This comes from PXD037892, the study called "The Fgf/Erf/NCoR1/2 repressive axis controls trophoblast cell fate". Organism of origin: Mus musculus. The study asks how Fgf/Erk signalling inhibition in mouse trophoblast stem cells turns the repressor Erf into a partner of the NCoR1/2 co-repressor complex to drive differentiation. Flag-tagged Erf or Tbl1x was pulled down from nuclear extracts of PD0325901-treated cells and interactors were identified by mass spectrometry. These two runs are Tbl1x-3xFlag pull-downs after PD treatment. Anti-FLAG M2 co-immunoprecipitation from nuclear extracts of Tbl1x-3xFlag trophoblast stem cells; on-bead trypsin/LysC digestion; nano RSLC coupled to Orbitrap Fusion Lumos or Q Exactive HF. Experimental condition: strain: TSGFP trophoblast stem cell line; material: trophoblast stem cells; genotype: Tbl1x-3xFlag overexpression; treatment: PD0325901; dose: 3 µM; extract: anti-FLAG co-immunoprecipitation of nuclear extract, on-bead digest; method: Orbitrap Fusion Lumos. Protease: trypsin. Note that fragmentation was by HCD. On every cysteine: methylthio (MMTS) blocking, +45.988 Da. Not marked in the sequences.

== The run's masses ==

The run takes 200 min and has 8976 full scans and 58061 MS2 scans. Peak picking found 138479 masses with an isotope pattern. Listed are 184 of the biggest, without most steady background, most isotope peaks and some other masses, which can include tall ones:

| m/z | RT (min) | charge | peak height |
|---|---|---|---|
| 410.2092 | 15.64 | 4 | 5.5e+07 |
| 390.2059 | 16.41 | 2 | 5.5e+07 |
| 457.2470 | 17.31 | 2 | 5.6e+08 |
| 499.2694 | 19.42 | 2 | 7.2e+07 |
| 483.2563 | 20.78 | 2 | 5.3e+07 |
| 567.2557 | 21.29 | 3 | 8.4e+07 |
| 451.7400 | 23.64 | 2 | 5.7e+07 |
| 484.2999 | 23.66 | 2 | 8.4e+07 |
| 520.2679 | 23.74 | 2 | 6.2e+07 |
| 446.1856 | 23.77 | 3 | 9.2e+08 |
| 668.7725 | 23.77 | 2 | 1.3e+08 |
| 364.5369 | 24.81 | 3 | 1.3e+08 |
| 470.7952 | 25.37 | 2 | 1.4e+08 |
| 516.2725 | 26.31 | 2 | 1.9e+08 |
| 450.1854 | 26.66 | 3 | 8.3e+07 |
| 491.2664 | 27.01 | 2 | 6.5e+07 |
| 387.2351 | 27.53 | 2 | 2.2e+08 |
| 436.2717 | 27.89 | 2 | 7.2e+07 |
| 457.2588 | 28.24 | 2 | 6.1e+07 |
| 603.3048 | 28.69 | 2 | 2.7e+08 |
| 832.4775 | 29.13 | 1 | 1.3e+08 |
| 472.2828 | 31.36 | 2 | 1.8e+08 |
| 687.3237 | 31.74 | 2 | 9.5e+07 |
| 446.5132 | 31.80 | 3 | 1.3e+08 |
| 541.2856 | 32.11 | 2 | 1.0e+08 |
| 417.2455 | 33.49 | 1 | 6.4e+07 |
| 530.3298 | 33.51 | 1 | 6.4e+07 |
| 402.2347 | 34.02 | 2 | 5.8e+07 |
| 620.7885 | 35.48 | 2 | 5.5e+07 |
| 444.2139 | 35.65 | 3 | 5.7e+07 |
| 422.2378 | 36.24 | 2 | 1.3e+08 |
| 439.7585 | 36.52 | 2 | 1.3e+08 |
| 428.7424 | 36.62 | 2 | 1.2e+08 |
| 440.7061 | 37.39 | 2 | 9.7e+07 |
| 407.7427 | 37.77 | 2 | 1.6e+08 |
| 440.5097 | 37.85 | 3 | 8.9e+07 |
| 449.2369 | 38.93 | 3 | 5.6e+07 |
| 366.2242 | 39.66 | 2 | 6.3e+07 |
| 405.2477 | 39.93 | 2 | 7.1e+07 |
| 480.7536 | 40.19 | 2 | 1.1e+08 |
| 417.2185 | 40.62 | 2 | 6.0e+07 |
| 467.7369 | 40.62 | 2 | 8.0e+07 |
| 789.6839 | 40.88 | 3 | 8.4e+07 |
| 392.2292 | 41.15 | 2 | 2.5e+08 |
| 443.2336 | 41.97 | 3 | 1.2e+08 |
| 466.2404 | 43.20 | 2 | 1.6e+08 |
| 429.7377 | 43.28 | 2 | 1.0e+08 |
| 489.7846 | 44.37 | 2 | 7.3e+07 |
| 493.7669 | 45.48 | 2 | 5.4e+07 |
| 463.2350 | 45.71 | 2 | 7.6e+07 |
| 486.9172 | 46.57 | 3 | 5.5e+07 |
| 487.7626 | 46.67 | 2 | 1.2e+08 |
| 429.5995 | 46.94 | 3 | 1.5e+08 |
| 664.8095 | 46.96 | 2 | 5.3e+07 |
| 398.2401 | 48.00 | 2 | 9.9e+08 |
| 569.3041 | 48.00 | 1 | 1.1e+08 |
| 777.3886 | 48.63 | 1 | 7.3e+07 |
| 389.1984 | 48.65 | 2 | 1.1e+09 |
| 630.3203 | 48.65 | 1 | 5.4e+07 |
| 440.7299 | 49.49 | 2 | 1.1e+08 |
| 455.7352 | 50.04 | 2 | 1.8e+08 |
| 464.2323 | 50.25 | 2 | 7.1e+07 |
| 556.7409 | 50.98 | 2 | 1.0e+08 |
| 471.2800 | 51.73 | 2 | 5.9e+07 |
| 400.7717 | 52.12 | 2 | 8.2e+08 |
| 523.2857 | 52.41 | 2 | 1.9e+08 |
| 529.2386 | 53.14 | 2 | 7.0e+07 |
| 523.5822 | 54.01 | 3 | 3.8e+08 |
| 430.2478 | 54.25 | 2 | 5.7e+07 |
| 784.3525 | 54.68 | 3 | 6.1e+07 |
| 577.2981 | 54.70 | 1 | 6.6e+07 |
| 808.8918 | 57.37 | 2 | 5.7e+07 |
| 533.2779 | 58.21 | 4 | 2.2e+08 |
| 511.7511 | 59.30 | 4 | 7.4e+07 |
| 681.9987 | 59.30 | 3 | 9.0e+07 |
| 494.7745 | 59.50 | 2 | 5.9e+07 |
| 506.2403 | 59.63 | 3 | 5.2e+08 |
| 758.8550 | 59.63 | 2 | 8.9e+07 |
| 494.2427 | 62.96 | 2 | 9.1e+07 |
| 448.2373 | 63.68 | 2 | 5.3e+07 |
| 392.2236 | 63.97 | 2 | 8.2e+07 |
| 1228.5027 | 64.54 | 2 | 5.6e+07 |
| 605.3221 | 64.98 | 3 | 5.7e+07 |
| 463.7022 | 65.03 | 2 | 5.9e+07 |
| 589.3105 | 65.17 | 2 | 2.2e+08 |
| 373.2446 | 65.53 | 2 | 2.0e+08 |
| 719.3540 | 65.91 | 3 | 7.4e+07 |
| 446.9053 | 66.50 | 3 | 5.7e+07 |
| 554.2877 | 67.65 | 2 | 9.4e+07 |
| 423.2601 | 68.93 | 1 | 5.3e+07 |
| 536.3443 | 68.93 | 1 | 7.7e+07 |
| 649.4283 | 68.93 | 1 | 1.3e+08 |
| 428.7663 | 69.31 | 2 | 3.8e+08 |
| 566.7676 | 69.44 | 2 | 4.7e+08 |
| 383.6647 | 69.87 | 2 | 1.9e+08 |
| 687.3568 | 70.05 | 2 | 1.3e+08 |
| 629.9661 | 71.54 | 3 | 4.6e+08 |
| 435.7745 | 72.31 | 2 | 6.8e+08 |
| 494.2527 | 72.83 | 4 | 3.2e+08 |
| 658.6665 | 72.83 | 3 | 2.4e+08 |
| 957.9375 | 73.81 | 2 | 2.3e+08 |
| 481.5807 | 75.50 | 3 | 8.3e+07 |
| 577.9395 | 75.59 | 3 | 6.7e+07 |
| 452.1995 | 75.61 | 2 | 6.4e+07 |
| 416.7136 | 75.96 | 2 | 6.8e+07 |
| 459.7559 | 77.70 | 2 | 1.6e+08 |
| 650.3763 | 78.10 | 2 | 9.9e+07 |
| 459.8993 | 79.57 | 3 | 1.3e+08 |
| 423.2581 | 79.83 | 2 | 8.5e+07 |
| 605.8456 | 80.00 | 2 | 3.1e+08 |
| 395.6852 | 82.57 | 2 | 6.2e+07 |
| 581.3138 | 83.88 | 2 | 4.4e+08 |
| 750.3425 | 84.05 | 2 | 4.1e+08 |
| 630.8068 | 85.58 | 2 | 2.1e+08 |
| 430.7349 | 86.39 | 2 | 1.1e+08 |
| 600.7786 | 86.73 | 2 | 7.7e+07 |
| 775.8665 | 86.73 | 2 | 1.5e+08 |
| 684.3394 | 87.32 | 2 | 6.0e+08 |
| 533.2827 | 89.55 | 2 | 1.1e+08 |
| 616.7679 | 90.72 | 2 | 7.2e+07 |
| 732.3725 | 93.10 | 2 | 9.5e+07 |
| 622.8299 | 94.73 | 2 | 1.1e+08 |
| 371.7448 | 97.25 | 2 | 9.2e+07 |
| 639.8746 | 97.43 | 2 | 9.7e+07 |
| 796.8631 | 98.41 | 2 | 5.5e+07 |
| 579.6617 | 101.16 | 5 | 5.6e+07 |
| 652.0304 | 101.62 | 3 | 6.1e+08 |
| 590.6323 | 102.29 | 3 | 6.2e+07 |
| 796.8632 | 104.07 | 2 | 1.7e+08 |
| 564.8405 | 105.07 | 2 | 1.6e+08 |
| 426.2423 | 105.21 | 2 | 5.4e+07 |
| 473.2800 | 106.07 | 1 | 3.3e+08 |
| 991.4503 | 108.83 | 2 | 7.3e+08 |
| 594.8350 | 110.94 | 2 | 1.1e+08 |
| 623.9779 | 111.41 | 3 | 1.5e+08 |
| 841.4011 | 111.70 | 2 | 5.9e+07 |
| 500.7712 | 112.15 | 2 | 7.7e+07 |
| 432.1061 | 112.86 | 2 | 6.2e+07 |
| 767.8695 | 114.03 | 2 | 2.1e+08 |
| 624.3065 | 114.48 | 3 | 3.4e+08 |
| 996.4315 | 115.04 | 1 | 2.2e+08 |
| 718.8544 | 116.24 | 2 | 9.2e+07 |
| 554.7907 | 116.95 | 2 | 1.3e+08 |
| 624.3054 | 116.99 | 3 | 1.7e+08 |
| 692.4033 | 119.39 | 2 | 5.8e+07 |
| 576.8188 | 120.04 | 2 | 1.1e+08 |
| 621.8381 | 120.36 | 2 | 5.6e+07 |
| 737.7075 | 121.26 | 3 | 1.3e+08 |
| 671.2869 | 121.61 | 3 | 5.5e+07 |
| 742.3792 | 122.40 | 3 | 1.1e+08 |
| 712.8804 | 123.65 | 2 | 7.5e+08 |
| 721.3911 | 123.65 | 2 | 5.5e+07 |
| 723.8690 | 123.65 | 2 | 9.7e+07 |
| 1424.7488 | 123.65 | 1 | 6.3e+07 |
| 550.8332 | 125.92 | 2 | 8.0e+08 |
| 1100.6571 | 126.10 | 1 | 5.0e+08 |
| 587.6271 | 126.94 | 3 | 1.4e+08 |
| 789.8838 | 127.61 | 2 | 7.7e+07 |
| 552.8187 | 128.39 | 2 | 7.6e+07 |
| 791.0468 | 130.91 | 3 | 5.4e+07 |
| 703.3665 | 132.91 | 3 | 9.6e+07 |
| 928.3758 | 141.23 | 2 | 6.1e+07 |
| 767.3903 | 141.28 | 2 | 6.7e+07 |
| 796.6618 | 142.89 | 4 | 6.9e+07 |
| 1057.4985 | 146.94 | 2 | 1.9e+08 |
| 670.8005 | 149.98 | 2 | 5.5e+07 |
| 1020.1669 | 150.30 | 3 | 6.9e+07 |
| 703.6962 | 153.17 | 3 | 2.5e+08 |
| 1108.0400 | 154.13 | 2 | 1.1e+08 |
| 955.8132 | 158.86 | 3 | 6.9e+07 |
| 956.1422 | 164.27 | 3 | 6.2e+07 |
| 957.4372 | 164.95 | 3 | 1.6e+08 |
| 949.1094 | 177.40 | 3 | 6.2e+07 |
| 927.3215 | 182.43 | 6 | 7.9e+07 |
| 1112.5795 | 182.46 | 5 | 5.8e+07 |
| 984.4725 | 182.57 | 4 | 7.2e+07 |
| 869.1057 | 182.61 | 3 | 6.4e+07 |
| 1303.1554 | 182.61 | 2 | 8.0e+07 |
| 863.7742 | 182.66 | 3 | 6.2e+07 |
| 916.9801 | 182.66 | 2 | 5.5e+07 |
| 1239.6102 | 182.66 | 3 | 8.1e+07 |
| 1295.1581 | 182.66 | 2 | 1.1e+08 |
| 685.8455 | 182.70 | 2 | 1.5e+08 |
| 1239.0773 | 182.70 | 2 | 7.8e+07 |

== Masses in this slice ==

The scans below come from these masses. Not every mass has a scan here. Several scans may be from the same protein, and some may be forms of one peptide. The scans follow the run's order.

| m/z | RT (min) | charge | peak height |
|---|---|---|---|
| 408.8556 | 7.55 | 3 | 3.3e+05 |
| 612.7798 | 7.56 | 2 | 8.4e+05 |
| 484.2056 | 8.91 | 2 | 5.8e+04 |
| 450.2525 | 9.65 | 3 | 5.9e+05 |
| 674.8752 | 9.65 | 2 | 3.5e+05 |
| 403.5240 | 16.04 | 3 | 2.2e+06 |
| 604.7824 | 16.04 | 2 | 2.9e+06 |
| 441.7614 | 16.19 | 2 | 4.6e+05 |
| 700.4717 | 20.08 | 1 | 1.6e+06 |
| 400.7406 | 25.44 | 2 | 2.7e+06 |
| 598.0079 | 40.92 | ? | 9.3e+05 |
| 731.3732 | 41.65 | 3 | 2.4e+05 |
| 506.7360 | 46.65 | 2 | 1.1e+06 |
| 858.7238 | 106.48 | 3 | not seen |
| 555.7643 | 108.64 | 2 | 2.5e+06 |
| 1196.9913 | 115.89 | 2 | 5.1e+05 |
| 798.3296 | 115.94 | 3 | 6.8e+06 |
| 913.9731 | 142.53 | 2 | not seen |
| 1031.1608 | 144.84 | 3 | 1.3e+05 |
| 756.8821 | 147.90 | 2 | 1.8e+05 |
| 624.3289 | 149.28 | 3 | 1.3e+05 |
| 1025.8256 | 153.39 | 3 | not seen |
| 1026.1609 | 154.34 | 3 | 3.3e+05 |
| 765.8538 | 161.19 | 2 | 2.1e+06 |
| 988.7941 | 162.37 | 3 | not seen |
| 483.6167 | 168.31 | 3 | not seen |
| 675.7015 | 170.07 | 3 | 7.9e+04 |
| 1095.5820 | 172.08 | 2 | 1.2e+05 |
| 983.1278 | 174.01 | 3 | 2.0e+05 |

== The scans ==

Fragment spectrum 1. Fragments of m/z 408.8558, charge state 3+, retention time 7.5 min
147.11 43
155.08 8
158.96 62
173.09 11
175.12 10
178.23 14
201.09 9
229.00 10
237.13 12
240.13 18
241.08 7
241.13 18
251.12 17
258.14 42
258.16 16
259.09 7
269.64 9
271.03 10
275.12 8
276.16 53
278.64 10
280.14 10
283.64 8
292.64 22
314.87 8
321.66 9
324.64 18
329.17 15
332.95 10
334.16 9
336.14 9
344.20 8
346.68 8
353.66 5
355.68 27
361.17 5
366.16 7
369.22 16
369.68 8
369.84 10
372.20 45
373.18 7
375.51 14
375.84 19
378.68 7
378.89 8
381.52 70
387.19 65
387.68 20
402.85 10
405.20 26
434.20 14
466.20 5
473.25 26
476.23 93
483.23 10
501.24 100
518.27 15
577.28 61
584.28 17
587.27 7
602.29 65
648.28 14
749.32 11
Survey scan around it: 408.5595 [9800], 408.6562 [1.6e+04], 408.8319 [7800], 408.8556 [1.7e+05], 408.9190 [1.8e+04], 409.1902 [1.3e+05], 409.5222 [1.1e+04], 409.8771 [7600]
Suggested sequence: TRNEM[+15.9949]TAEEK
Conf.: 99%
Runners-up: -
Peaks accounted for: 501.24 b_4; 476.23 y_4; 387.19 y_3-H2O; 577.28 y_5; 276.16 y_2; 372.20 b_3; 147.11 y_1; 258.14 y_2-H2O; 405.20 y_3; 473.25 a_4; 241.13 b_2-NH3; 324.64 b_5^2; 251.12 b_4^2; 584.28 b_5-CH4SO; 258.16 b_2; 648.28 b_5; 173.09 internal TA; 749.32 b_6; 280.14 y_5-H2O^2; 402.85 precursor-H2O^3; 483.23 b_4-H2O; 201.09 internal AE; 344.20 a_3; 155.08 internal TA-H2O; 259.09 internal EE; 366.16 b_6-H2O^2; 241.08 internal EE-H2O; 353.66 y_6-H2O^2; 466.20 b_8-H2O^2

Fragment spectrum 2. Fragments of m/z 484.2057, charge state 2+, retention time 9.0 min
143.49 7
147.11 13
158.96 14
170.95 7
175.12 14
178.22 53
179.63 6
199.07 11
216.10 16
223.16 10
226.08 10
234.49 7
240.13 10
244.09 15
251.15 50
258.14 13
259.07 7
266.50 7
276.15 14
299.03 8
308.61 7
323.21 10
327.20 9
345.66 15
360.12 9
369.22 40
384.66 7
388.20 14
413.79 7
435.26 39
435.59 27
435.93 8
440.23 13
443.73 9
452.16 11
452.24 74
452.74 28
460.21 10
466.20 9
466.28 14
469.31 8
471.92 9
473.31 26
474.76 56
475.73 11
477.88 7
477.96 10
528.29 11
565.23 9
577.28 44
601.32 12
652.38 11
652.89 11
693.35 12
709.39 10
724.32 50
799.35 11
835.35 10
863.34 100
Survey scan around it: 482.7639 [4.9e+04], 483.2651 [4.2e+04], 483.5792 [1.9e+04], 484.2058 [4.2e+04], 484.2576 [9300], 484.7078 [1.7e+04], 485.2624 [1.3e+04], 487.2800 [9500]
Relative to scan 1, the neutral mass is about 257.15 Da lighter. The peaks in common include that scan's y_1, y_2 and y_5. Moved by the same mass: that scan's b_4 to 244.09 (b_2 here).
Suggested sequence: NEM[+15.9949]TAEEK
Conf.: 65%
Runners-up: another sequence or form - 35%
Peaks accounted for: 724.32 y_6; 577.28 y_5; 216.10 a_2; 244.09 b_2; 276.15 y_2; 147.11 y_1; 258.14 y_2-H2O; 226.08 b_2-H2O; 835.35 y_7-H2O

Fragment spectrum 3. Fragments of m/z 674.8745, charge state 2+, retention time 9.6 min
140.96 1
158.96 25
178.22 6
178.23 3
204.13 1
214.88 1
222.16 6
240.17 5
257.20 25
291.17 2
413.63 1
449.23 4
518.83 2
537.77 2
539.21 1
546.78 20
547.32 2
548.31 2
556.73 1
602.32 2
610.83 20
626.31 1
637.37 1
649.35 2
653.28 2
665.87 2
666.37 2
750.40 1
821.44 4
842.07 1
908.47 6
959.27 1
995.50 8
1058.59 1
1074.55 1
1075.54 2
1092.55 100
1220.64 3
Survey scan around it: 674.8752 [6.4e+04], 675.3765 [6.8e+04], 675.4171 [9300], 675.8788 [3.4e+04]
Suggested sequence: KKPSSATTVASSGK
Conf.: 99%
Runners-up: -
Peaks accounted for: 1092.55 y_12; 257.20 b_2; 546.78 y_12^2; 610.83 y_13^2; 995.50 y_11; 908.47 y_10; 240.17 b_2-NH3; 449.23 y_5; 821.44 y_9; 1220.64 y_13; 537.77 y_12-H2O^2; 649.35 y_7; 666.37 precursor-NH3^2; 1075.54 y_12-H2O 13C; 665.87 precursor-H2O^2; 548.31 y_6; 291.17 y_3; 1074.55 y_12-H2O; 1058.59 b_11; 750.40 y_8; 204.13 y_2

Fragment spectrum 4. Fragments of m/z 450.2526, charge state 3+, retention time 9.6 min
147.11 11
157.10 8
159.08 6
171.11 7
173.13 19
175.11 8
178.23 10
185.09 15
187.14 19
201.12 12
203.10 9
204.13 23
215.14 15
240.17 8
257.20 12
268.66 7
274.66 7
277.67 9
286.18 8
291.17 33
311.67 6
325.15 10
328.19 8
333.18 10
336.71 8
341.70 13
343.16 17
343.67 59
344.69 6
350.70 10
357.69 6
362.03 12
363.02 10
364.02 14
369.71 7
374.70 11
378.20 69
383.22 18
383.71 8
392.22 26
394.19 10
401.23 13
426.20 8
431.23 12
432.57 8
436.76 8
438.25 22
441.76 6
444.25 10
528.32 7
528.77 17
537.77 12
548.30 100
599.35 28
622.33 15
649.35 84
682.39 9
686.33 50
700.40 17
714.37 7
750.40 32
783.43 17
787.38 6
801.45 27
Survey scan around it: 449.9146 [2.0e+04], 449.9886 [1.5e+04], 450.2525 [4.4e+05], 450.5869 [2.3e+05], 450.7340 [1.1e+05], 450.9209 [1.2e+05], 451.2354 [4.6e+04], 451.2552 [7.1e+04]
Same neutral mass as scan 3, at another charge and at about the same time. Recurring here: scan 3's b_2, y_2, y_3, y_6, y_7 and y_8.
Suggested sequence: KKPSSATTVASSGK
Conf.: 99%
Runners-up: -
Peaks accounted for: 548.30 y_6; 649.35 y_7; 378.20 y_4; 291.17 y_3; 750.40 y_8; 599.35 b_6; 801.45 b_8; 392.22 b_8-H2O^2; 204.13 y_2; 173.13 internal TV-CO; 700.40 b_7; 343.16 internal PSSA; 783.43 b_8-H2O; 185.09 internal PS; 401.23 b_8^2; 341.70 b_7-H2O^2; 201.12 internal TV; 431.23 y_5-H2O; 537.77 y_12-H2O^2; 257.20 b_2; 147.11 y_1; 350.70 b_7^2; 444.25 precursor-H2O^3; 682.39 b_7-H2O; 203.10 internal TT; 157.10 internal PS-CO; 240.17 b_2-NH3; 175.11 internal TT-CO; 171.11 internal VA; 274.66 y_6^2; 528.32 b_5; 441.76 b_9-H2O^2; 159.08 internal SA

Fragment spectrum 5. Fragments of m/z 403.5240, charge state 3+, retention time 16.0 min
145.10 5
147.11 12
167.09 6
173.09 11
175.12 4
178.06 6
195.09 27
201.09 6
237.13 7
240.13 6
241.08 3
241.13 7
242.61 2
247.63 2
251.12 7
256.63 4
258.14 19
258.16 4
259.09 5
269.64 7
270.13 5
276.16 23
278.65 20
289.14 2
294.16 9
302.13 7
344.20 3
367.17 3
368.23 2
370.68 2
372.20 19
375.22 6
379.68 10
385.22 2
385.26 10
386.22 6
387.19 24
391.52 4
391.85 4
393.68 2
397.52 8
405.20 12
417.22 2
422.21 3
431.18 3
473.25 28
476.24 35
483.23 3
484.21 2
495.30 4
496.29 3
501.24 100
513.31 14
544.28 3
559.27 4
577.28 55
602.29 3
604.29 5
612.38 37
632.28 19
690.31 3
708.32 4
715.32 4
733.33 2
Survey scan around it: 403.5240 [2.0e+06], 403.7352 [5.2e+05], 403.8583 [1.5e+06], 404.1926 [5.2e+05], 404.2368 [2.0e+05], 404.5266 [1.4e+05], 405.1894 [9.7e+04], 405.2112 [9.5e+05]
Against scan 1, this peptide measures about 16.00 Da lighter. The peaks in common include that scan's b_3, b_4, b_4^2, y_1, y_2, y_3, y_4 and y_5. Shifted by that mass: that scan's b_5 to 632.28, b_6 to 733.33.
Suggested sequence: TRNEMTAEEK
Conf.: 99%
Runners-up: -
Peaks accounted for: 501.24 b_4; 577.28 y_5; 476.24 y_4; 473.25 a_4; 387.19 y_3-H2O; 276.16 y_2; 632.28 b_5; 258.14 y_2-H2O; 372.20 b_3; 405.20 y_3; 147.11 y_1; 173.09 internal TA; 397.52 precursor-H2O^3; 251.12 b_4^2; 302.13 internal TAE; 241.13 b_2-NH3; 201.09 internal AE; 259.09 internal EE; 604.29 a_5; 145.10 internal TA-CO; 258.16 b_2; 559.27 y_5-H2O; 708.32 y_6; 715.32 b_6-H2O; 431.18 internal TAEE; 690.31 y_6-H2O; 483.23 b_4-H2O; 367.17 b_6^2; 344.20 a_3; 241.08 internal EE-H2O; 393.68 b_7-H2O^2; 733.33 b_6; 242.61 b_4-NH3^2; 484.21 b_4-NH3; 289.14 y_5^2
Apparently also in the isolation window: GHVQPIR/2 at m/z 403.74, with 175.12 y_1; 195.09 b_2; 294.16 b_3; 385.26 y_3; 422.21 b_4; 513.31 y_4; 612.38 y_5

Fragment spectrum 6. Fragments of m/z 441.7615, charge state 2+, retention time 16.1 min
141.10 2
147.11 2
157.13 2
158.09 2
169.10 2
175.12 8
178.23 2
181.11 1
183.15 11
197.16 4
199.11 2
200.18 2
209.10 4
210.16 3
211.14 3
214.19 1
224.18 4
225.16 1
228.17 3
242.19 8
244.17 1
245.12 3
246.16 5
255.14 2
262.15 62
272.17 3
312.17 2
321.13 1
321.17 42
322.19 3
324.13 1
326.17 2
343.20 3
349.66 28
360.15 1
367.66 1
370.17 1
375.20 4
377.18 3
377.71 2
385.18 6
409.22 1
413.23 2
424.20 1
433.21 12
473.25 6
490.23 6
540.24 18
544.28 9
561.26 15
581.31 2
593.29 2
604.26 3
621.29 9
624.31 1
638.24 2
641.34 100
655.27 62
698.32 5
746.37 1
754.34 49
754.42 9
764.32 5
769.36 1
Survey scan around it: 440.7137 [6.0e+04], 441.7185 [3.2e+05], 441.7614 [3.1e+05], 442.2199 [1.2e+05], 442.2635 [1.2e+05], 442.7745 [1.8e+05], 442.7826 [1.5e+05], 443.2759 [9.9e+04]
Suggested sequence: KLPASNPR
Conf.: 99%
Runners-up: -
Peaks accounted for: 641.34 y_6; 321.17 y_6^2; 544.28 y_5; 754.42 y_7; 175.12 y_1; 242.19 b_2; 473.25 y_4; 224.18 b_2-H2O; 272.17 y_2; 377.71 y_7^2; 158.09 y_1-NH3; 255.14 y_2-NH3; 312.17 y_6-H2O^2; 370.17 internal PASN; 624.31 y_6-NH3; 225.16 b_2-NH3; 214.19 a_2

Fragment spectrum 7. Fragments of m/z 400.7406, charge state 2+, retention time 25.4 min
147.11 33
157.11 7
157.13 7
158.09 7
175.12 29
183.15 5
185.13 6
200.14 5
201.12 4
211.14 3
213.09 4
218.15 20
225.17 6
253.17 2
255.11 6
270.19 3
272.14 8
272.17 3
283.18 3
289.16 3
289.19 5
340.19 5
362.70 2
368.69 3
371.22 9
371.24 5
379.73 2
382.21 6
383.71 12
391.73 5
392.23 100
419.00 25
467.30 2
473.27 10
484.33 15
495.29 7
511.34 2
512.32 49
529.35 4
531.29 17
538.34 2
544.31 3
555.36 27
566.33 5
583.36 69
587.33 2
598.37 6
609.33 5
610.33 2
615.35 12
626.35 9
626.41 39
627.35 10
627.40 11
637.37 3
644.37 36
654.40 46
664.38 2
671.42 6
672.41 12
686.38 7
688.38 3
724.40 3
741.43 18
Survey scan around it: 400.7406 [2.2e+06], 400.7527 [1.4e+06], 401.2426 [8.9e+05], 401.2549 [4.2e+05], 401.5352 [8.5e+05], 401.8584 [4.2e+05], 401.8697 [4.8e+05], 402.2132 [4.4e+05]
Suggested sequence: LAAAPTGAK at M+1
Conf.: 75%
Runners-up: another sequence or form - 25%
Peaks accounted for: 147.11 y_1; 218.15 y_2; 615.35 y_7; 473.27 y_5; 157.13 a_2; 686.38 y_8; 185.13 b_2; 200.14 y_2-H2O; 201.12 y_2-NH3; 544.31 y_6

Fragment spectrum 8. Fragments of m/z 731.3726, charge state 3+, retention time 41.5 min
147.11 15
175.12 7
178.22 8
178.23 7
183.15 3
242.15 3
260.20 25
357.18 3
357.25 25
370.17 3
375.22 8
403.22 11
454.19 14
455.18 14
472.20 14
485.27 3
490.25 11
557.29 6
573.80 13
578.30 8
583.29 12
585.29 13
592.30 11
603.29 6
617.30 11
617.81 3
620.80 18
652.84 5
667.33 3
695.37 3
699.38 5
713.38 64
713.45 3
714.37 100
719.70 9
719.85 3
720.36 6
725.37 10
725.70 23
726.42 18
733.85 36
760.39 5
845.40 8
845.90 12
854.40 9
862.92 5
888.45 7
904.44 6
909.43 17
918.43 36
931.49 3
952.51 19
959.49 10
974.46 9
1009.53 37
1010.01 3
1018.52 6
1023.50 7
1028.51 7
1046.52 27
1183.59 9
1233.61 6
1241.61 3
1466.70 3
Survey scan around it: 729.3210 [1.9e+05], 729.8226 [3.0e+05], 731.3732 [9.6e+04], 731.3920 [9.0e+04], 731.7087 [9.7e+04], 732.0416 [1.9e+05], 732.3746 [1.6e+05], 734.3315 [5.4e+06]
Suggested sequence: RALSASSSQASHGPEPGSQPLK
Conf.: 99%
Runners-up: -
Peaks accounted for: 1009.53 y_10; 733.85 b_15^2; 918.43 b_19^2; 1046.52 b_11; 260.20 y_2; 357.25 y_3; 725.70 precursor-NH3^3; 952.51 y_9; 620.80 b_13^2; 726.42 y_7; 909.43 b_19-H2O^2; 147.11 y_1; 573.80 y_11^2; 583.29 b_12-H2O^2; 845.90 b_18-NH3^2; 592.30 b_12^2; 725.37 precursor-H2O^3; 959.49 b_10; 1183.59 b_12; 854.40 b_18^2; 845.40 b_18-H2O^2; 1028.51 b_11-H2O; 888.45 b_9; 1023.50 b_21^2; 1018.52 a_11; 1233.61 y_12; 760.39 b_8; 652.84 y_13^2; 1466.70 b_15; 370.17 internal PGSQ; 931.49 a_10

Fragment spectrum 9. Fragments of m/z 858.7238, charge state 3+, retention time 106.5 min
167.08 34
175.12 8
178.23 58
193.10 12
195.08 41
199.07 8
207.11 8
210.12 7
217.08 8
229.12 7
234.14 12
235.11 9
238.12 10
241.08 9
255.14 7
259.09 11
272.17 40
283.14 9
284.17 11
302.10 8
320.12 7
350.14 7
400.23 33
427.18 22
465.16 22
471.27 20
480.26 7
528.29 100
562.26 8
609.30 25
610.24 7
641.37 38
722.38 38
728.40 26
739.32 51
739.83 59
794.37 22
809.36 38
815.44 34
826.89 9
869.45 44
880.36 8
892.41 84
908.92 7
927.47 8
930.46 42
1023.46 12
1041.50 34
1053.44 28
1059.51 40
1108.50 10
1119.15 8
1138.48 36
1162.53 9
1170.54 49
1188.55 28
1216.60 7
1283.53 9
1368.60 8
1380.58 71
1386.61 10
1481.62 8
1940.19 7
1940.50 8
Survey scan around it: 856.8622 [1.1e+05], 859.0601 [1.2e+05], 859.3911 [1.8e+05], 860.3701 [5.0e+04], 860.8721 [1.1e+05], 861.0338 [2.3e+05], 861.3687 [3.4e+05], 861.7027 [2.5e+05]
Suggested sequence: ALSHAELFGDESEEEDSSLGAGAPR
Conf.: 99%
Runners-up: -
Peaks accounted for: 528.29 y_6; 1170.54 b_11; 869.45 b_8; 930.46 y_10; 1059.51 y_11; 272.17 y_2; 641.37 y_7; 722.38 b_7; 1041.50 b_10; 815.44 y_9; 400.23 y_4; 1188.55 y_12; 728.40 y_8; 609.30 b_6; 471.27 y_5; 259.09 internal EE; 1386.61 b_13; 241.08 internal EE-H2O; 175.12 y_1; 302.10 internal GDE; 217.08 internal ES; 1368.60 b_13-H2O; 199.07 internal ES-H2O; 480.26 b_5; 255.14 y_2-NH3; 320.12 internal FGD

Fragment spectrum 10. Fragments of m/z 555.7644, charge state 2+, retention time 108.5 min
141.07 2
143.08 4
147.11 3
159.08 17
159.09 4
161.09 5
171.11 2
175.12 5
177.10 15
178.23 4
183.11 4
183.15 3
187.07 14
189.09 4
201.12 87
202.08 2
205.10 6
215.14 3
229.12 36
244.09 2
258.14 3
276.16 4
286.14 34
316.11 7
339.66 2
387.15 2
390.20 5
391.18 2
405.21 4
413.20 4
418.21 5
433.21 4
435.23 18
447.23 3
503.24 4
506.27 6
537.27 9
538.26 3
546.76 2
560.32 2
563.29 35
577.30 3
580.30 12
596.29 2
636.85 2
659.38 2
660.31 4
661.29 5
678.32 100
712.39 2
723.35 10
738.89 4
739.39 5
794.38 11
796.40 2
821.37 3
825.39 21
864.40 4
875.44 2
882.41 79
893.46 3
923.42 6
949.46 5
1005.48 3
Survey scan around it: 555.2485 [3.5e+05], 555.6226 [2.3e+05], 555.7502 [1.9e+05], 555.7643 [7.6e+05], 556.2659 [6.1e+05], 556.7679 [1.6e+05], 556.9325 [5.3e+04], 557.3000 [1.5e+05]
Suggested sequence: DLGFN[+0.9840]GAPYR
Conf.: 99%
Runners-up: -
Peaks accounted for: 678.32 y_6; 201.12 a_2; 882.41 y_8; 229.12 b_2; 563.29 y_5; 286.14 b_3; 825.39 y_7; 435.23 y_3; 177.10 internal GF-CO; 205.10 internal GF; 506.27 y_4; 175.12 y_1; 418.21 y_3-NH3; 661.29 y_6-NH3; 433.21 b_4; 405.21 a_4; 413.20 y_7^2; 258.14 a_3; 546.76 precursor-H2O^2; 339.66 y_6^2; 244.09 internal N[+0.9840]GA; 171.11 internal LG

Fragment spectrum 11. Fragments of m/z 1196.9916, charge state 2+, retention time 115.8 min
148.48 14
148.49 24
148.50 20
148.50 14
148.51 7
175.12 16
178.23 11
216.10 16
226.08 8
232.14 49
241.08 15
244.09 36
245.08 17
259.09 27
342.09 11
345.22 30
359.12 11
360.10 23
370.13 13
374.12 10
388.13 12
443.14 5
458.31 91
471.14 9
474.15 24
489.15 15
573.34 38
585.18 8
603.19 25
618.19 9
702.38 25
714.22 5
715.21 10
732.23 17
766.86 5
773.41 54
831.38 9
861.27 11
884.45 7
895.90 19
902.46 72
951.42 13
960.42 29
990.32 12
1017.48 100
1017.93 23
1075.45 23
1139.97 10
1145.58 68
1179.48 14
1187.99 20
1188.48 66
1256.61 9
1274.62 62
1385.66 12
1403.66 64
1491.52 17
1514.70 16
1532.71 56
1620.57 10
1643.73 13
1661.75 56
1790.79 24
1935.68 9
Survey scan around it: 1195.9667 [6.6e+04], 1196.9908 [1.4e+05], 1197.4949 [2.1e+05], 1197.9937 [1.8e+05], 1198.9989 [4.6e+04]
Suggested sequence: NEDDEEEEEEKDEAEDLLGR
Conf.: 99%
Runners-up: -
Peaks accounted for: 1017.48 y_9; 458.31 y_4; 902.46 y_8; 1145.58 y_10; 1188.48 precursor-NH3^2; 1403.66 y_12; 1274.62 y_11; 1532.71 y_13; 1661.75 y_14; 773.41 y_7; 232.14 y_2; 573.34 y_5; 244.09 b_2; 345.22 y_3; 960.42 y_16^2; 259.09 internal EE; 603.19 b_5; 702.38 y_6; 474.15 b_4; 1790.79 y_15; 1075.45 y_18^2; 360.10 internal EDD; 1017.93 y_17^2; 1187.99 precursor-H2O^2; 895.90 y_15^2; 1491.52 b_12; 732.23 b_6; 245.08 internal ED; 175.12 y_1; 216.10 a_2; 1514.70 y_13-H2O; 489.15 internal EDDE; 241.08 internal EE-H2O; 370.13 internal EEE-H2O; 1643.73 y_14-H2O; 951.42 y_16-H2O^2; 388.13 internal EEE; 1385.66 y_12-H2O; 990.32 b_8; 342.09 b_3-NH3; 359.12 b_3; 861.27 b_7; 374.12 internal DEE; 715.21 b_6-NH3; 1139.97 y_19^2; 1620.57 b_13; 1935.68 b_16; 831.38 y_14^2; 1256.61 y_11-H2O; 585.18 b_5-H2O; 226.08 b_2-H2O; 884.45 y_8-H2O; 714.22 b_6-H2O; 766.86 y_13^2

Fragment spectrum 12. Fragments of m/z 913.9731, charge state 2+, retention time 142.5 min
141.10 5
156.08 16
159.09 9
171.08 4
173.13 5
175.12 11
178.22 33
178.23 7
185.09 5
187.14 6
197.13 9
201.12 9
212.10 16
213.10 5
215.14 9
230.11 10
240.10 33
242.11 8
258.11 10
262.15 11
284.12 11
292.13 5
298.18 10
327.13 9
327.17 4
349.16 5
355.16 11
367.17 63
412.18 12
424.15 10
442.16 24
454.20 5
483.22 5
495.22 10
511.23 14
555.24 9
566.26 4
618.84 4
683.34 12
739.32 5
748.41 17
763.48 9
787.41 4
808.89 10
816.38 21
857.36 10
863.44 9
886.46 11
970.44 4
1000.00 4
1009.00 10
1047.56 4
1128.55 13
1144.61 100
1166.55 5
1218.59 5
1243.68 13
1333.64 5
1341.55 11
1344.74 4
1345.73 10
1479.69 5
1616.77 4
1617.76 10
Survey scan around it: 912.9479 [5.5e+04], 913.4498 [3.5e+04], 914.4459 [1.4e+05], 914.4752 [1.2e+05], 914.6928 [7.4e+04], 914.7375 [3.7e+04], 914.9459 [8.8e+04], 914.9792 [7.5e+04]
Suggested sequence: APGEQTVPALN[+0.9840]LQNAFR
Conf.: 98%
Runners-up: -
Peaks accounted for: 1144.61 y_10; 748.41 y_6; 1243.68 y_11; 683.34 b_7; 412.18 internal PGEQ; 284.12 internal PGE; 355.16 b_4; 175.12 y_1; 298.18 internal TVP; 863.44 y_7; 483.22 b_5; 141.10 a_2; 566.26 b_6-H2O; 327.17 a_4; 1047.56 y_9

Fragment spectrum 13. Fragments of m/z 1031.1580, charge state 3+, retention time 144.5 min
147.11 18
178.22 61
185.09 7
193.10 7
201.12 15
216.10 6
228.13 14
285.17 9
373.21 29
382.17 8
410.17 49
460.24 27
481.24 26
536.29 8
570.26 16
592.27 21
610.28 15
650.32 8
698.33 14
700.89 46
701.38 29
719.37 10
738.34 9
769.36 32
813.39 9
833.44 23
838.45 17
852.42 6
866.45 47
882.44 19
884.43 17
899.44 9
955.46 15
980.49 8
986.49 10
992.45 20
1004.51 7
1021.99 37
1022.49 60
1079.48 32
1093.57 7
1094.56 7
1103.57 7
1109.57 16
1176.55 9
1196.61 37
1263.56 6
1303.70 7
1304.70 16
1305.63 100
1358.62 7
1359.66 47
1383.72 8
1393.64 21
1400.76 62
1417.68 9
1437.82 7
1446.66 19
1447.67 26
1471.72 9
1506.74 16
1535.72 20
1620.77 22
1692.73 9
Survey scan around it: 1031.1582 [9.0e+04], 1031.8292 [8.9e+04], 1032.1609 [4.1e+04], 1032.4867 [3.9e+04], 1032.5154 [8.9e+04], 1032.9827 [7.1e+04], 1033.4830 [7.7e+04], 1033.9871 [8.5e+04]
Suggested sequence: KYLAGADPSTVEM[+15.9949]CYPPIIQSGGNYNLK
Conf.: 90%
Runners-up: -
Peaks accounted for: 1400.76 y_13; 700.89 y_13^2; 147.11 y_1; 986.49 b_10-H2O; 719.37 b_7; 980.49 y_9; 1383.72 y_13-NH3; 1004.51 b_10; 1093.57 y_10; 1303.70 y_12; 1103.57 b_11; 852.42 y_8
Apparently also in the isolation window: VTLENFYSNLIAQHEER/2 at m/z 1032.01, with 201.12 b_2; 570.26 y_4; 698.33 y_5; 769.36 y_6; 882.44 y_7; 1109.57 y_9; 1196.61 y_10; 1359.66 y_11; 1506.74 y_12; 1620.77 y_13

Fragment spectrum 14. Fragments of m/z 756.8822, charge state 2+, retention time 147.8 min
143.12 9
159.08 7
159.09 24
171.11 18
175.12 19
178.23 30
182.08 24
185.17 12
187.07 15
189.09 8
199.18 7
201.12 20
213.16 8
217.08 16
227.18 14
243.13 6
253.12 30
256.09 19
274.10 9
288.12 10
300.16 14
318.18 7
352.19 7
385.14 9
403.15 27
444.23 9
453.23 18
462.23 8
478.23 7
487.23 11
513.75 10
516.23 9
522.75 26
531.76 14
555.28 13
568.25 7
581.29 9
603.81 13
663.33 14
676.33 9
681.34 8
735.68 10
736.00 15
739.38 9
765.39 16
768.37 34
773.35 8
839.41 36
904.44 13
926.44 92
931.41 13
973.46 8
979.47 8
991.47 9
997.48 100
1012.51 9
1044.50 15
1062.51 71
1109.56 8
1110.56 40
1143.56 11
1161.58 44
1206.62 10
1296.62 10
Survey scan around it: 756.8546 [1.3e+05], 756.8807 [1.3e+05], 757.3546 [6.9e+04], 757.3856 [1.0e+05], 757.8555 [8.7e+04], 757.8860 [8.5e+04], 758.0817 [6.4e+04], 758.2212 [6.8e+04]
Suggested sequence: EGFDKVDISAVVAY
Conf.: 98%
Runners-up: -
Peaks accounted for: 1062.51 b_10; 1161.58 b_11; 253.12 y_2; 522.75 b_10-H2O^2; 182.08 y_1; 187.07 b_2; 1044.50 b_10-H2O; 531.76 b_10^2; 904.44 b_8; 487.23 b_9-H2O^2; 1143.56 b_11-H2O; 991.47 b_9; 676.33 b_6; 581.29 b_11^2; 973.46 b_9-H2O; 773.35 b_7-H2O; 159.08 a_2; 352.19 y_3

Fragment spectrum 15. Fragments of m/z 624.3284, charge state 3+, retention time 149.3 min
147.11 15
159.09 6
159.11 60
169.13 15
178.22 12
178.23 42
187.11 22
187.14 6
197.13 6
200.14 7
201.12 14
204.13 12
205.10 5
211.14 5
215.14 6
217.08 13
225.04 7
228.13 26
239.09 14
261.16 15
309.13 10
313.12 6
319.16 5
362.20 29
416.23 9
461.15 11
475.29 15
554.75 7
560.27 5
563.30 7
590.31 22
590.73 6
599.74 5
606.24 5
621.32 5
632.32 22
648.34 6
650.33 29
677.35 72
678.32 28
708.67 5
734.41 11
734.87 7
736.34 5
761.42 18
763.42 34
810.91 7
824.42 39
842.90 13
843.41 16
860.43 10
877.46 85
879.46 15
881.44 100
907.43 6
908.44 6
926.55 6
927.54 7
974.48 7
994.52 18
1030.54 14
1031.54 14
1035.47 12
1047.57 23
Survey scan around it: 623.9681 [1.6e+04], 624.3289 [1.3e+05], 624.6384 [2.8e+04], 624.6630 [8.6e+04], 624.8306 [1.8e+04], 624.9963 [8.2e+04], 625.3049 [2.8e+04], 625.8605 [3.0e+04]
Suggested sequence: KGMVFSINLGFSDLTNK
Conf.: 99%
Runners-up: -
Peaks accounted for: 881.44 y_8; 877.46 b_8; 677.35 y_6; 824.42 y_7; 763.42 b_7; 650.33 b_6; 362.20 y_3; 228.13 internal IN; 1047.57 b_10; 590.31 y_5; 632.32 b_6-H2O; 994.52 y_9; 475.29 y_4; 261.16 y_2; 147.11 y_1; 201.12 internal SI; 1031.54 b_10-NH3 13C; 1030.54 b_10-NH3; 860.43 b_8-NH3; 416.23 b_4; 200.14 internal IN-CO; 563.30 b_5; 215.14 internal LT; 197.13 internal LT-H2O; 187.14 internal LT-CO; 205.10 internal GF

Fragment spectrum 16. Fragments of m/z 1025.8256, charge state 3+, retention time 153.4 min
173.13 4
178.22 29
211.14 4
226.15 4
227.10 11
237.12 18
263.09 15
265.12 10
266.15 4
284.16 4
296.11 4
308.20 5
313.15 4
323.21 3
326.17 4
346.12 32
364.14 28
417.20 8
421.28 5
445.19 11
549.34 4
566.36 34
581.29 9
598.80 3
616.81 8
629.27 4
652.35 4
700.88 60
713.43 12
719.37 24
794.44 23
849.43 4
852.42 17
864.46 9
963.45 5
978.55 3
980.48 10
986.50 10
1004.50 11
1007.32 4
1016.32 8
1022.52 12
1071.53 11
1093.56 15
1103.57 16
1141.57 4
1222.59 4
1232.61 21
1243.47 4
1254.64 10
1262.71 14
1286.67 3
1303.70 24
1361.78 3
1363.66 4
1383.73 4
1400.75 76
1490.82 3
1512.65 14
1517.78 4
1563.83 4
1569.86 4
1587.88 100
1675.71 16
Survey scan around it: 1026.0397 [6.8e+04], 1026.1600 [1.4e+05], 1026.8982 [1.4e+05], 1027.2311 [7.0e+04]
Against scan 13, this peptide measures about 16.00 Da lighter. Recurring here: that scan's b_10, b_11, y_8, y_9, y_10, y_12, y_13 and y_13^2.
Suggested sequence: KYLAGADPSTVEMCYPPIIQSGGNYNLK
Conf.: 90%
Runners-up: -
Peaks accounted for: 1400.75 y_13; 700.88 y_13^2; 719.37 b_7; 1303.70 y_12; 1232.61 b_12; 852.42 y_8; 1675.71 b_15; 1103.57 b_11; 1093.56 y_10; 1512.65 b_14; 1004.50 b_10; 980.48 y_9; 986.50 b_10-H2O; 417.20 internal STVE; 616.81 b_12^2; 308.20 internal PPI; 963.45 y_9-NH3; 421.28 internal PPII; 1363.66 b_13; 652.35 y_12^2; 211.14 internal PI; 1383.73 y_13-NH3; 1563.83 y_14; 549.34 internal PPIIQ; 326.17 y_5^2; 1286.67 y_12-NH3

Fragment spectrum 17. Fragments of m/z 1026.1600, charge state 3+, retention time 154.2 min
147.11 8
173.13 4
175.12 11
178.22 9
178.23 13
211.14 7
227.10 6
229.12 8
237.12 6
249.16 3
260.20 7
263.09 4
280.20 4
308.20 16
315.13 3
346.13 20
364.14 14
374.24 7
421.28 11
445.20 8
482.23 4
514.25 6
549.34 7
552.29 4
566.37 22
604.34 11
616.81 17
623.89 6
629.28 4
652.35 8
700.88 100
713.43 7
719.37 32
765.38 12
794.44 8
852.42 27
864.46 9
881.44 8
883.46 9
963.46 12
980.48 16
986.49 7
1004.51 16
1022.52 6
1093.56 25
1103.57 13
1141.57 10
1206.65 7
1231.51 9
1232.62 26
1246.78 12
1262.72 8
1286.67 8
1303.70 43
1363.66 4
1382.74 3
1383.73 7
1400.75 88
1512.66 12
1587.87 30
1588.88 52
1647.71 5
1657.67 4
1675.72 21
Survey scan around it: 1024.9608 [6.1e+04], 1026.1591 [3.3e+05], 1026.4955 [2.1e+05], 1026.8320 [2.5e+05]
Suggested sequence: KYLAGADPSTVEMCYPPIIQSGGNYNLK at M+1
Conf.: 99%
Runners-up: -
Peaks accounted for: 700.88 y_13^2; 1400.75 y_13; 1303.70 y_12; 719.37 b_7; 852.42 y_8; 1232.62 b_12; 1093.56 y_10; 1675.72 b_15; 616.81 b_12^2; 1004.51 b_10; 308.20 internal PPI; 980.48 y_9; 1103.57 b_11; 765.38 y_7; 1512.66 b_14; 963.46 y_9-NH3; 421.28 internal PPII; 604.34 b_6; 652.35 y_12^2; 147.11 y_1; 1286.67 y_12-NH3; 229.12 internal VE; 986.49 b_10-H2O; 549.34 internal PPIIQ; 211.14 internal PI; 1206.65 y_11; 374.24 y_3; 1383.73 y_13-NH3; 260.20 y_2; 514.25 internal PSTVE; 1363.66 b_13; 552.29 b_11^2; 482.23 y_9-NH3^2; 1382.74 y_13-H2O; 315.13 internal AGAD

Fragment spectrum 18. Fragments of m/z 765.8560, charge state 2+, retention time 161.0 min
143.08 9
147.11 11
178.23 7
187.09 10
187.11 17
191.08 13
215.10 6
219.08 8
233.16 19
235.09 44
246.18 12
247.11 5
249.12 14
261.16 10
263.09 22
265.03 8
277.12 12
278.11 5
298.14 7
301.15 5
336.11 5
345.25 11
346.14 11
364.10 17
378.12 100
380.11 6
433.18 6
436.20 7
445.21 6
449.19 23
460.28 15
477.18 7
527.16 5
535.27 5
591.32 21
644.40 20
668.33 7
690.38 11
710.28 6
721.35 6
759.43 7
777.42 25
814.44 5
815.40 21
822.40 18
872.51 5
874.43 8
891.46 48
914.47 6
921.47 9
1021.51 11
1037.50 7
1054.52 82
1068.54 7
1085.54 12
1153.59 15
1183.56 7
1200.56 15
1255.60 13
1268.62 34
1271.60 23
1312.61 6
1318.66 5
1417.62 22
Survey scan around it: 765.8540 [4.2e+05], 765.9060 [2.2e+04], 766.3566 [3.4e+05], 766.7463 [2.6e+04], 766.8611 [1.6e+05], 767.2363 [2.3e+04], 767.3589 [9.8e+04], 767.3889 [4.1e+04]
Suggested sequence: ICDVYNSVMDVVK
Conf.: 99%
Runners-up: -
Peaks accounted for: 378.12 b_3; 1054.52 y_9; 891.46 y_8; 235.09 a_2; 1268.62 y_11; 777.42 y_7; 449.19 a_4; 263.09 b_2; 1417.62 y_12; 591.32 y_5; 364.10 internal CDV; 187.11 internal SV; 460.28 y_4; 1153.59 y_10; 246.18 y_2; 147.11 y_1; 690.38 y_6; 345.25 y_3; 346.14 internal VMD; 265.03 internal CD; 874.43 y_8-NH3; 1037.50 y_9-NH3; 477.18 b_4; 215.10 internal DV; 433.18 internal SVMD; 445.21 internal VMDV; 527.16 internal CDVY; 278.11 internal YN; 301.15 internal NSV

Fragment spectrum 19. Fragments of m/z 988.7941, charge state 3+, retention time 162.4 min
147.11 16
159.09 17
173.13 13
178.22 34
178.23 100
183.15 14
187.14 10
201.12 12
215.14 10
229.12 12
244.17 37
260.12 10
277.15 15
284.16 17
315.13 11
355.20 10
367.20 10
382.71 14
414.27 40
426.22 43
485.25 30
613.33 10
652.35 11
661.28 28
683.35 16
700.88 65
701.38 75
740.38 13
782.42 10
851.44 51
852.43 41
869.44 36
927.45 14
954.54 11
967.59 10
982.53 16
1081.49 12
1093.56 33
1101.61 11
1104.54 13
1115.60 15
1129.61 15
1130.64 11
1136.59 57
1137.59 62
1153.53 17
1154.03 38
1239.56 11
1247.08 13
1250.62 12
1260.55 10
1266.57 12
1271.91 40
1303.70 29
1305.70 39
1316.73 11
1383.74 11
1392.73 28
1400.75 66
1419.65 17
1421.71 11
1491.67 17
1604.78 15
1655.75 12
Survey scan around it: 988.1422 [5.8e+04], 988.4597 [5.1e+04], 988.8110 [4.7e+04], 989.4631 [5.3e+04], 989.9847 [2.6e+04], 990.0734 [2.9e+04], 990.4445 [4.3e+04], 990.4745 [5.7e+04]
Suggested sequence: YLAGADPSTVEM[+15.9949]CYPPIIQSGGNYNLK at M+1
Conf.: 90%
Runners-up: -
Peaks accounted for: 701.38 y_13^2 13C; 1400.75 y_13; 700.88 y_13^2; 852.43 y_8; 1093.56 y_10; 1303.70 y_12; 661.28 internal PSTVEM[+15.9949]; 147.11 y_1; 277.15 b_2; 1383.74 y_13-NH3; 652.35 y_12^2; 315.13 internal AGAD; 782.42 y_14^2

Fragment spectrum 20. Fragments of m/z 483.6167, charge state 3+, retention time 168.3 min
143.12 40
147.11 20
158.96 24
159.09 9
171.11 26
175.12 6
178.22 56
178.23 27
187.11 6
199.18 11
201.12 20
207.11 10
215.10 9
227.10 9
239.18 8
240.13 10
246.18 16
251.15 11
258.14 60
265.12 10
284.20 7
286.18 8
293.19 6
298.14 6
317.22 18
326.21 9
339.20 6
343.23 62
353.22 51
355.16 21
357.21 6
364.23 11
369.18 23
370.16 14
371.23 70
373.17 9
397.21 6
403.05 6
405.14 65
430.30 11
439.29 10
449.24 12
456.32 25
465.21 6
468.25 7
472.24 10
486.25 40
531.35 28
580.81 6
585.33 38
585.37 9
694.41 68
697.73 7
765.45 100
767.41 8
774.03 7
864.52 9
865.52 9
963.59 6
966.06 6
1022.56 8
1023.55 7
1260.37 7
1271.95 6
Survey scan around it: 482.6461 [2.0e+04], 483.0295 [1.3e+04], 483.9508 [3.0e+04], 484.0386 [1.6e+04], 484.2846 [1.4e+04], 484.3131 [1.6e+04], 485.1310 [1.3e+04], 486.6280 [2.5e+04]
Suggested sequence: VDISAVVAYTIAVK
Conf.: 99%
Runners-up: -
Peaks accounted for: 765.45 y_7; 371.23 internal ISAV; 694.41 y_6; 258.14 internal SAV; 486.25 b_5; 585.33 b_6; 531.35 y_5; 147.11 y_1; 317.22 y_3; 246.18 y_2; 449.24 internal AYTI; 430.30 y_4; 240.13 internal SAV-H2O; 865.52 y_8 13C; 215.10 b_2; 864.52 y_8; 286.18 internal TIA; 284.20 internal IAV; 468.25 b_5-H2O; 397.21 b_4-H2O; 187.11 a_2; 963.59 y_9; 357.21 internal SAVV

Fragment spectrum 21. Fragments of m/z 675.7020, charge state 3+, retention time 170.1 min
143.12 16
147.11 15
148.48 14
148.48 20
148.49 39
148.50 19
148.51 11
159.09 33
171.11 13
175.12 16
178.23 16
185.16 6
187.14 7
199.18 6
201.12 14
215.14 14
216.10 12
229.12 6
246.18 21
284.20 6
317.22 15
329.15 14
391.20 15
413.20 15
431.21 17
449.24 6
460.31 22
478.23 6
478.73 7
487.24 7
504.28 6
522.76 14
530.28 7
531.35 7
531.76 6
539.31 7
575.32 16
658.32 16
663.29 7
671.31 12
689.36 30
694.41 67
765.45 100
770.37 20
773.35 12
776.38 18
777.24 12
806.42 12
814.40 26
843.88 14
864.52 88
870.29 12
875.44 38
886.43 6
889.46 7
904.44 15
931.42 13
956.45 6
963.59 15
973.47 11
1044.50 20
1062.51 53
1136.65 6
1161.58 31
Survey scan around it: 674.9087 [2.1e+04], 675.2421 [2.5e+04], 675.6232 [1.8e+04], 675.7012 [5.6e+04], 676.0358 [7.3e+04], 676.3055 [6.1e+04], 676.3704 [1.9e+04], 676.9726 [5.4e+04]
Against scan 14, the neutral mass is about 512.33 Da heavier. Shared peaks include scan 14's b_8, b_10, b_10^2 and b_11. Shifted by that mass: scan 14's y_1 to 694.41 (y_6 here), y_2 to 765.45 (y_7 here), y_3 to 864.52 (y_8 here).
Suggested sequence: EGFDKVDISAVVAYTIAVK
Conf.: 99%
Runners-up: -
Peaks accounted for: 765.45 y_7; 864.52 y_8; 694.41 y_6; 1062.51 b_10; 1161.58 b_11; 246.18 y_2; 1044.50 b_10-H2O; 143.12 internal AV-CO; 658.32 b_6-H2O; 904.44 b_8; 147.11 y_1; 963.59 y_9; 317.22 y_3; 522.76 b_10-H2O^2; 201.12 internal IS; 215.14 internal TI; 171.11 internal AV; 773.35 b_7-H2O; 973.47 b_9-H2O; 487.24 b_9-H2O^2; 531.35 y_5; 187.14 internal TI-CO; 229.12 internal DI; 449.24 internal AYTI; 886.43 b_8-H2O; 531.76 b_10^2; 284.20 internal IAV
Apparently also in the isolation window: AEQMFGEMEVWNAISER/3 at m/z 676.31, with 175.12 y_1; 329.15 b_3; 391.20 y_3; 504.28 y_4; 575.32 y_5; 689.36 y_6; 875.44 y_7

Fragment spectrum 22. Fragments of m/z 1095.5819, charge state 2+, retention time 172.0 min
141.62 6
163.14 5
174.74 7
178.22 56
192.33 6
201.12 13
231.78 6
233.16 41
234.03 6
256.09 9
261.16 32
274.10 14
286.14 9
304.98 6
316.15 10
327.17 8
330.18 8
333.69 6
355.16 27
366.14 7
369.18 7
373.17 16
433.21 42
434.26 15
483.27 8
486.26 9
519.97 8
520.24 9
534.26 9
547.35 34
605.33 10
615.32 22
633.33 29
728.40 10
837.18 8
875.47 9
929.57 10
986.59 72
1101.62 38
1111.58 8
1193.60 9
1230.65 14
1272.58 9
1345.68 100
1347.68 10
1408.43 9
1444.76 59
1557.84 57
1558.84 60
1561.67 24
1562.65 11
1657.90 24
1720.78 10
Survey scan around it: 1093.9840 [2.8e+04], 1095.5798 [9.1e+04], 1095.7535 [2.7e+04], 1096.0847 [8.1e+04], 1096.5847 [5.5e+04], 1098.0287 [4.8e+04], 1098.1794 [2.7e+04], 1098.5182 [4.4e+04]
Suggested sequence: FIGDTVLVDEDGPATILTSVK
Conf.: 99%
Runners-up: -
Peaks accounted for: 1345.68 y_13; 986.59 y_10; 1558.84 y_15 13C; 1444.76 y_14; 1557.84 y_15; 433.21 b_4; 233.16 a_2; 1101.62 y_11; 547.35 y_5; 261.16 b_2; 633.33 b_6; 615.32 b_6-H2O; 373.17 internal GDTV; 434.26 y_4; 274.10 internal GDT; 1230.65 y_12; 201.12 internal TV; 605.33 a_6; 316.15 internal DTV; 929.57 y_9; 728.40 b_7-H2O; 286.14 internal IGD; 256.09 internal GDT-H2O; 534.26 b_5; 327.17 internal GPAT

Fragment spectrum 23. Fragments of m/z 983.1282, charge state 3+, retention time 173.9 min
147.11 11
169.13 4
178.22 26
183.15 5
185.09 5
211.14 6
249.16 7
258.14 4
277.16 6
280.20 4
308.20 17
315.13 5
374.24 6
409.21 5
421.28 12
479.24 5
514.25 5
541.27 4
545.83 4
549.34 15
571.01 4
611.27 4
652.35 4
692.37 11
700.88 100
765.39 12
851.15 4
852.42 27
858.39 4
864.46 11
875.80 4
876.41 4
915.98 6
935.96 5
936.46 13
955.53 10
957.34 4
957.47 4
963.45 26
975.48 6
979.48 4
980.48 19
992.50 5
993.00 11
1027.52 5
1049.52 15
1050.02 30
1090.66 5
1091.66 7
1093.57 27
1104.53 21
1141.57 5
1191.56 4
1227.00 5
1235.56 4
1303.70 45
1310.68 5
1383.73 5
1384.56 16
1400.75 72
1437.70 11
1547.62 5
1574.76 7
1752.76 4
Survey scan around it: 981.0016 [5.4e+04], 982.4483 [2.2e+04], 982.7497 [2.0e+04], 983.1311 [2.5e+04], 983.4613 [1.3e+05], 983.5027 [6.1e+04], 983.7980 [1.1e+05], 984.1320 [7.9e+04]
Relative to scan 16, the neutral mass is about 128.09 Da lighter. Shared peaks include that scan's y_8, y_9, y_10, y_12, y_12^2, y_13 and y_13^2. Shifted by that mass: that scan's b_10 to 876.41 (b_9 here), b_11 to 975.48 (b_10 here), b_12 to 1104.53 (b_11 here), b_13 to 1235.56 (b_12 here), b_14 to 1384.56 (b_13 here).
Suggested sequence: YLAGADPSTVEMCYPPIIQSGGNYNLK
Conf.: 99%
Runners-up: -
Peaks accounted for: 700.88 y_13^2; 1400.75 y_13; 1303.70 y_12; 852.42 y_8; 1093.57 y_10; 963.45 y_9-NH3; 1104.53 b_11; 980.48 y_9; 308.20 internal PPI; 1384.56 b_13; 549.34 internal PPIIQ; 421.28 internal PPII; 765.39 y_7; 147.11 y_1; 692.37 y_13-NH3^2; 249.16 a_2; 975.48 b_10; 211.14 internal PI; 277.16 b_2; 374.24 y_3; 1547.62 b_14; 1383.73 y_13-NH3; 315.13 internal AGAD; 183.15 internal PI-CO; 185.09 internal PS; 858.39 b_9-H2O; 876.41 b_9; 652.35 y_12^2; 1235.56 b_12; 957.47 b_10-H2O

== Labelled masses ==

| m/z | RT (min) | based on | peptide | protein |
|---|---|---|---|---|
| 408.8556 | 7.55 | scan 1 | TRNEM[+15.9949]TAEEK | Supt16h |
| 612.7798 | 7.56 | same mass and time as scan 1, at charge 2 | TRNEM[+15.9949]TAEEK | Supt16h |
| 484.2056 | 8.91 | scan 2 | NEM[+15.9949]TAEEK (uncertain) | Supt16h, if the peptide is right |
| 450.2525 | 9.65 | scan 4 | KKPSSATTVASSGK | Rexo1 |
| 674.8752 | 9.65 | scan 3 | KKPSSATTVASSGK | Rexo1 |
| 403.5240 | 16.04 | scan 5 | TRNEMTAEEK | Supt16h |
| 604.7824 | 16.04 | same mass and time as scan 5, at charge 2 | TRNEMTAEEK | Supt16h |
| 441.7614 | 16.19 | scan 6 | KLPASNPR | Rexo1 |
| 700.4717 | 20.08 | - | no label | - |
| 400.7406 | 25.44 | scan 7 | LAAAPTGAK at M+1 (uncertain) | Rexo1, if the peptide is right |
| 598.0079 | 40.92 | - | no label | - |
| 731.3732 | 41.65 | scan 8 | RALSASSSQASHGPEPGSQPLK | Rexo1 |
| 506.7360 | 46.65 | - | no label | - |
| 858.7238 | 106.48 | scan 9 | ALSHAELFGDESEEEDSSLGAGAPR | Rexo1 |
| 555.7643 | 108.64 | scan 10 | DLGFN[+0.9840]GAPYR | Supt16h |
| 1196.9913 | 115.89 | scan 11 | NEDDEEEEEEKDEAEDLLGR | Supt16h |
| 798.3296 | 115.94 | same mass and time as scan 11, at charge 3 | NEDDEEEEEEKDEAEDLLGR | Supt16h |
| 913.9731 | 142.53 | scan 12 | APGEQTVPALN[+0.9840]LQNAFR | Supt16h |
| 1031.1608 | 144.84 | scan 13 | KYLAGADPSTVEM[+15.9949]CYPPIIQSGGNYNLK | Supt16h |
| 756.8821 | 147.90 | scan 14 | EGFDKVDISAVVAY | Supt16h |
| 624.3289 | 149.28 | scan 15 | KGMVFSINLGFSDLTNK | Supt16h |
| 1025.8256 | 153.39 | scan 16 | KYLAGADPSTVEMCYPPIIQSGGNYNLK | Supt16h |
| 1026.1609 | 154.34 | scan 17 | KYLAGADPSTVEMCYPPIIQSGGNYNLK at M+1 | Supt16h |
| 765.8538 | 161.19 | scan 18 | ICDVYNSVMDVVK | Supt16h |
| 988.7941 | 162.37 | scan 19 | YLAGADPSTVEM[+15.9949]CYPPIIQSGGNYNLK at M+1 | Supt16h |
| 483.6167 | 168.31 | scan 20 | VDISAVVAYTIAVK | Supt16h |
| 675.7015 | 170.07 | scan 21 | EGFDKVDISAVVAYTIAVK | Supt16h |
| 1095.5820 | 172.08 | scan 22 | FIGDTVLVDEDGPATILTSVK | Supt16h |
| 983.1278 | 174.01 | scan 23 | YLAGADPSTVEMCYPPIIQSGGNYNLK | Supt16h |

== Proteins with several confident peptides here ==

- Scans 1, 5, 10, 11, 12, 13, 14, 15, 16, 17, 18, 19, 20, 21, 22 and 23: 12 peptides of FACT complex subunit SPT16 (Supt16h, Q920B9). These scans cover residues 157-175, 229-256, 322-334, 373-389, 402-422, 434-453, 464-473, 607-623 and 803-812 of its 1047 residues. Scan 2 may belong here too.
- Scans 3, 4, 6, 8 and 9: 4 peptides of RNA exonuclease 1 homolog (Rexo1, Q7TT28). These scans cover residues 412-419, 430-443, 503-527 and 742-763 of its 1213 residues. Scan 7 may belong here too.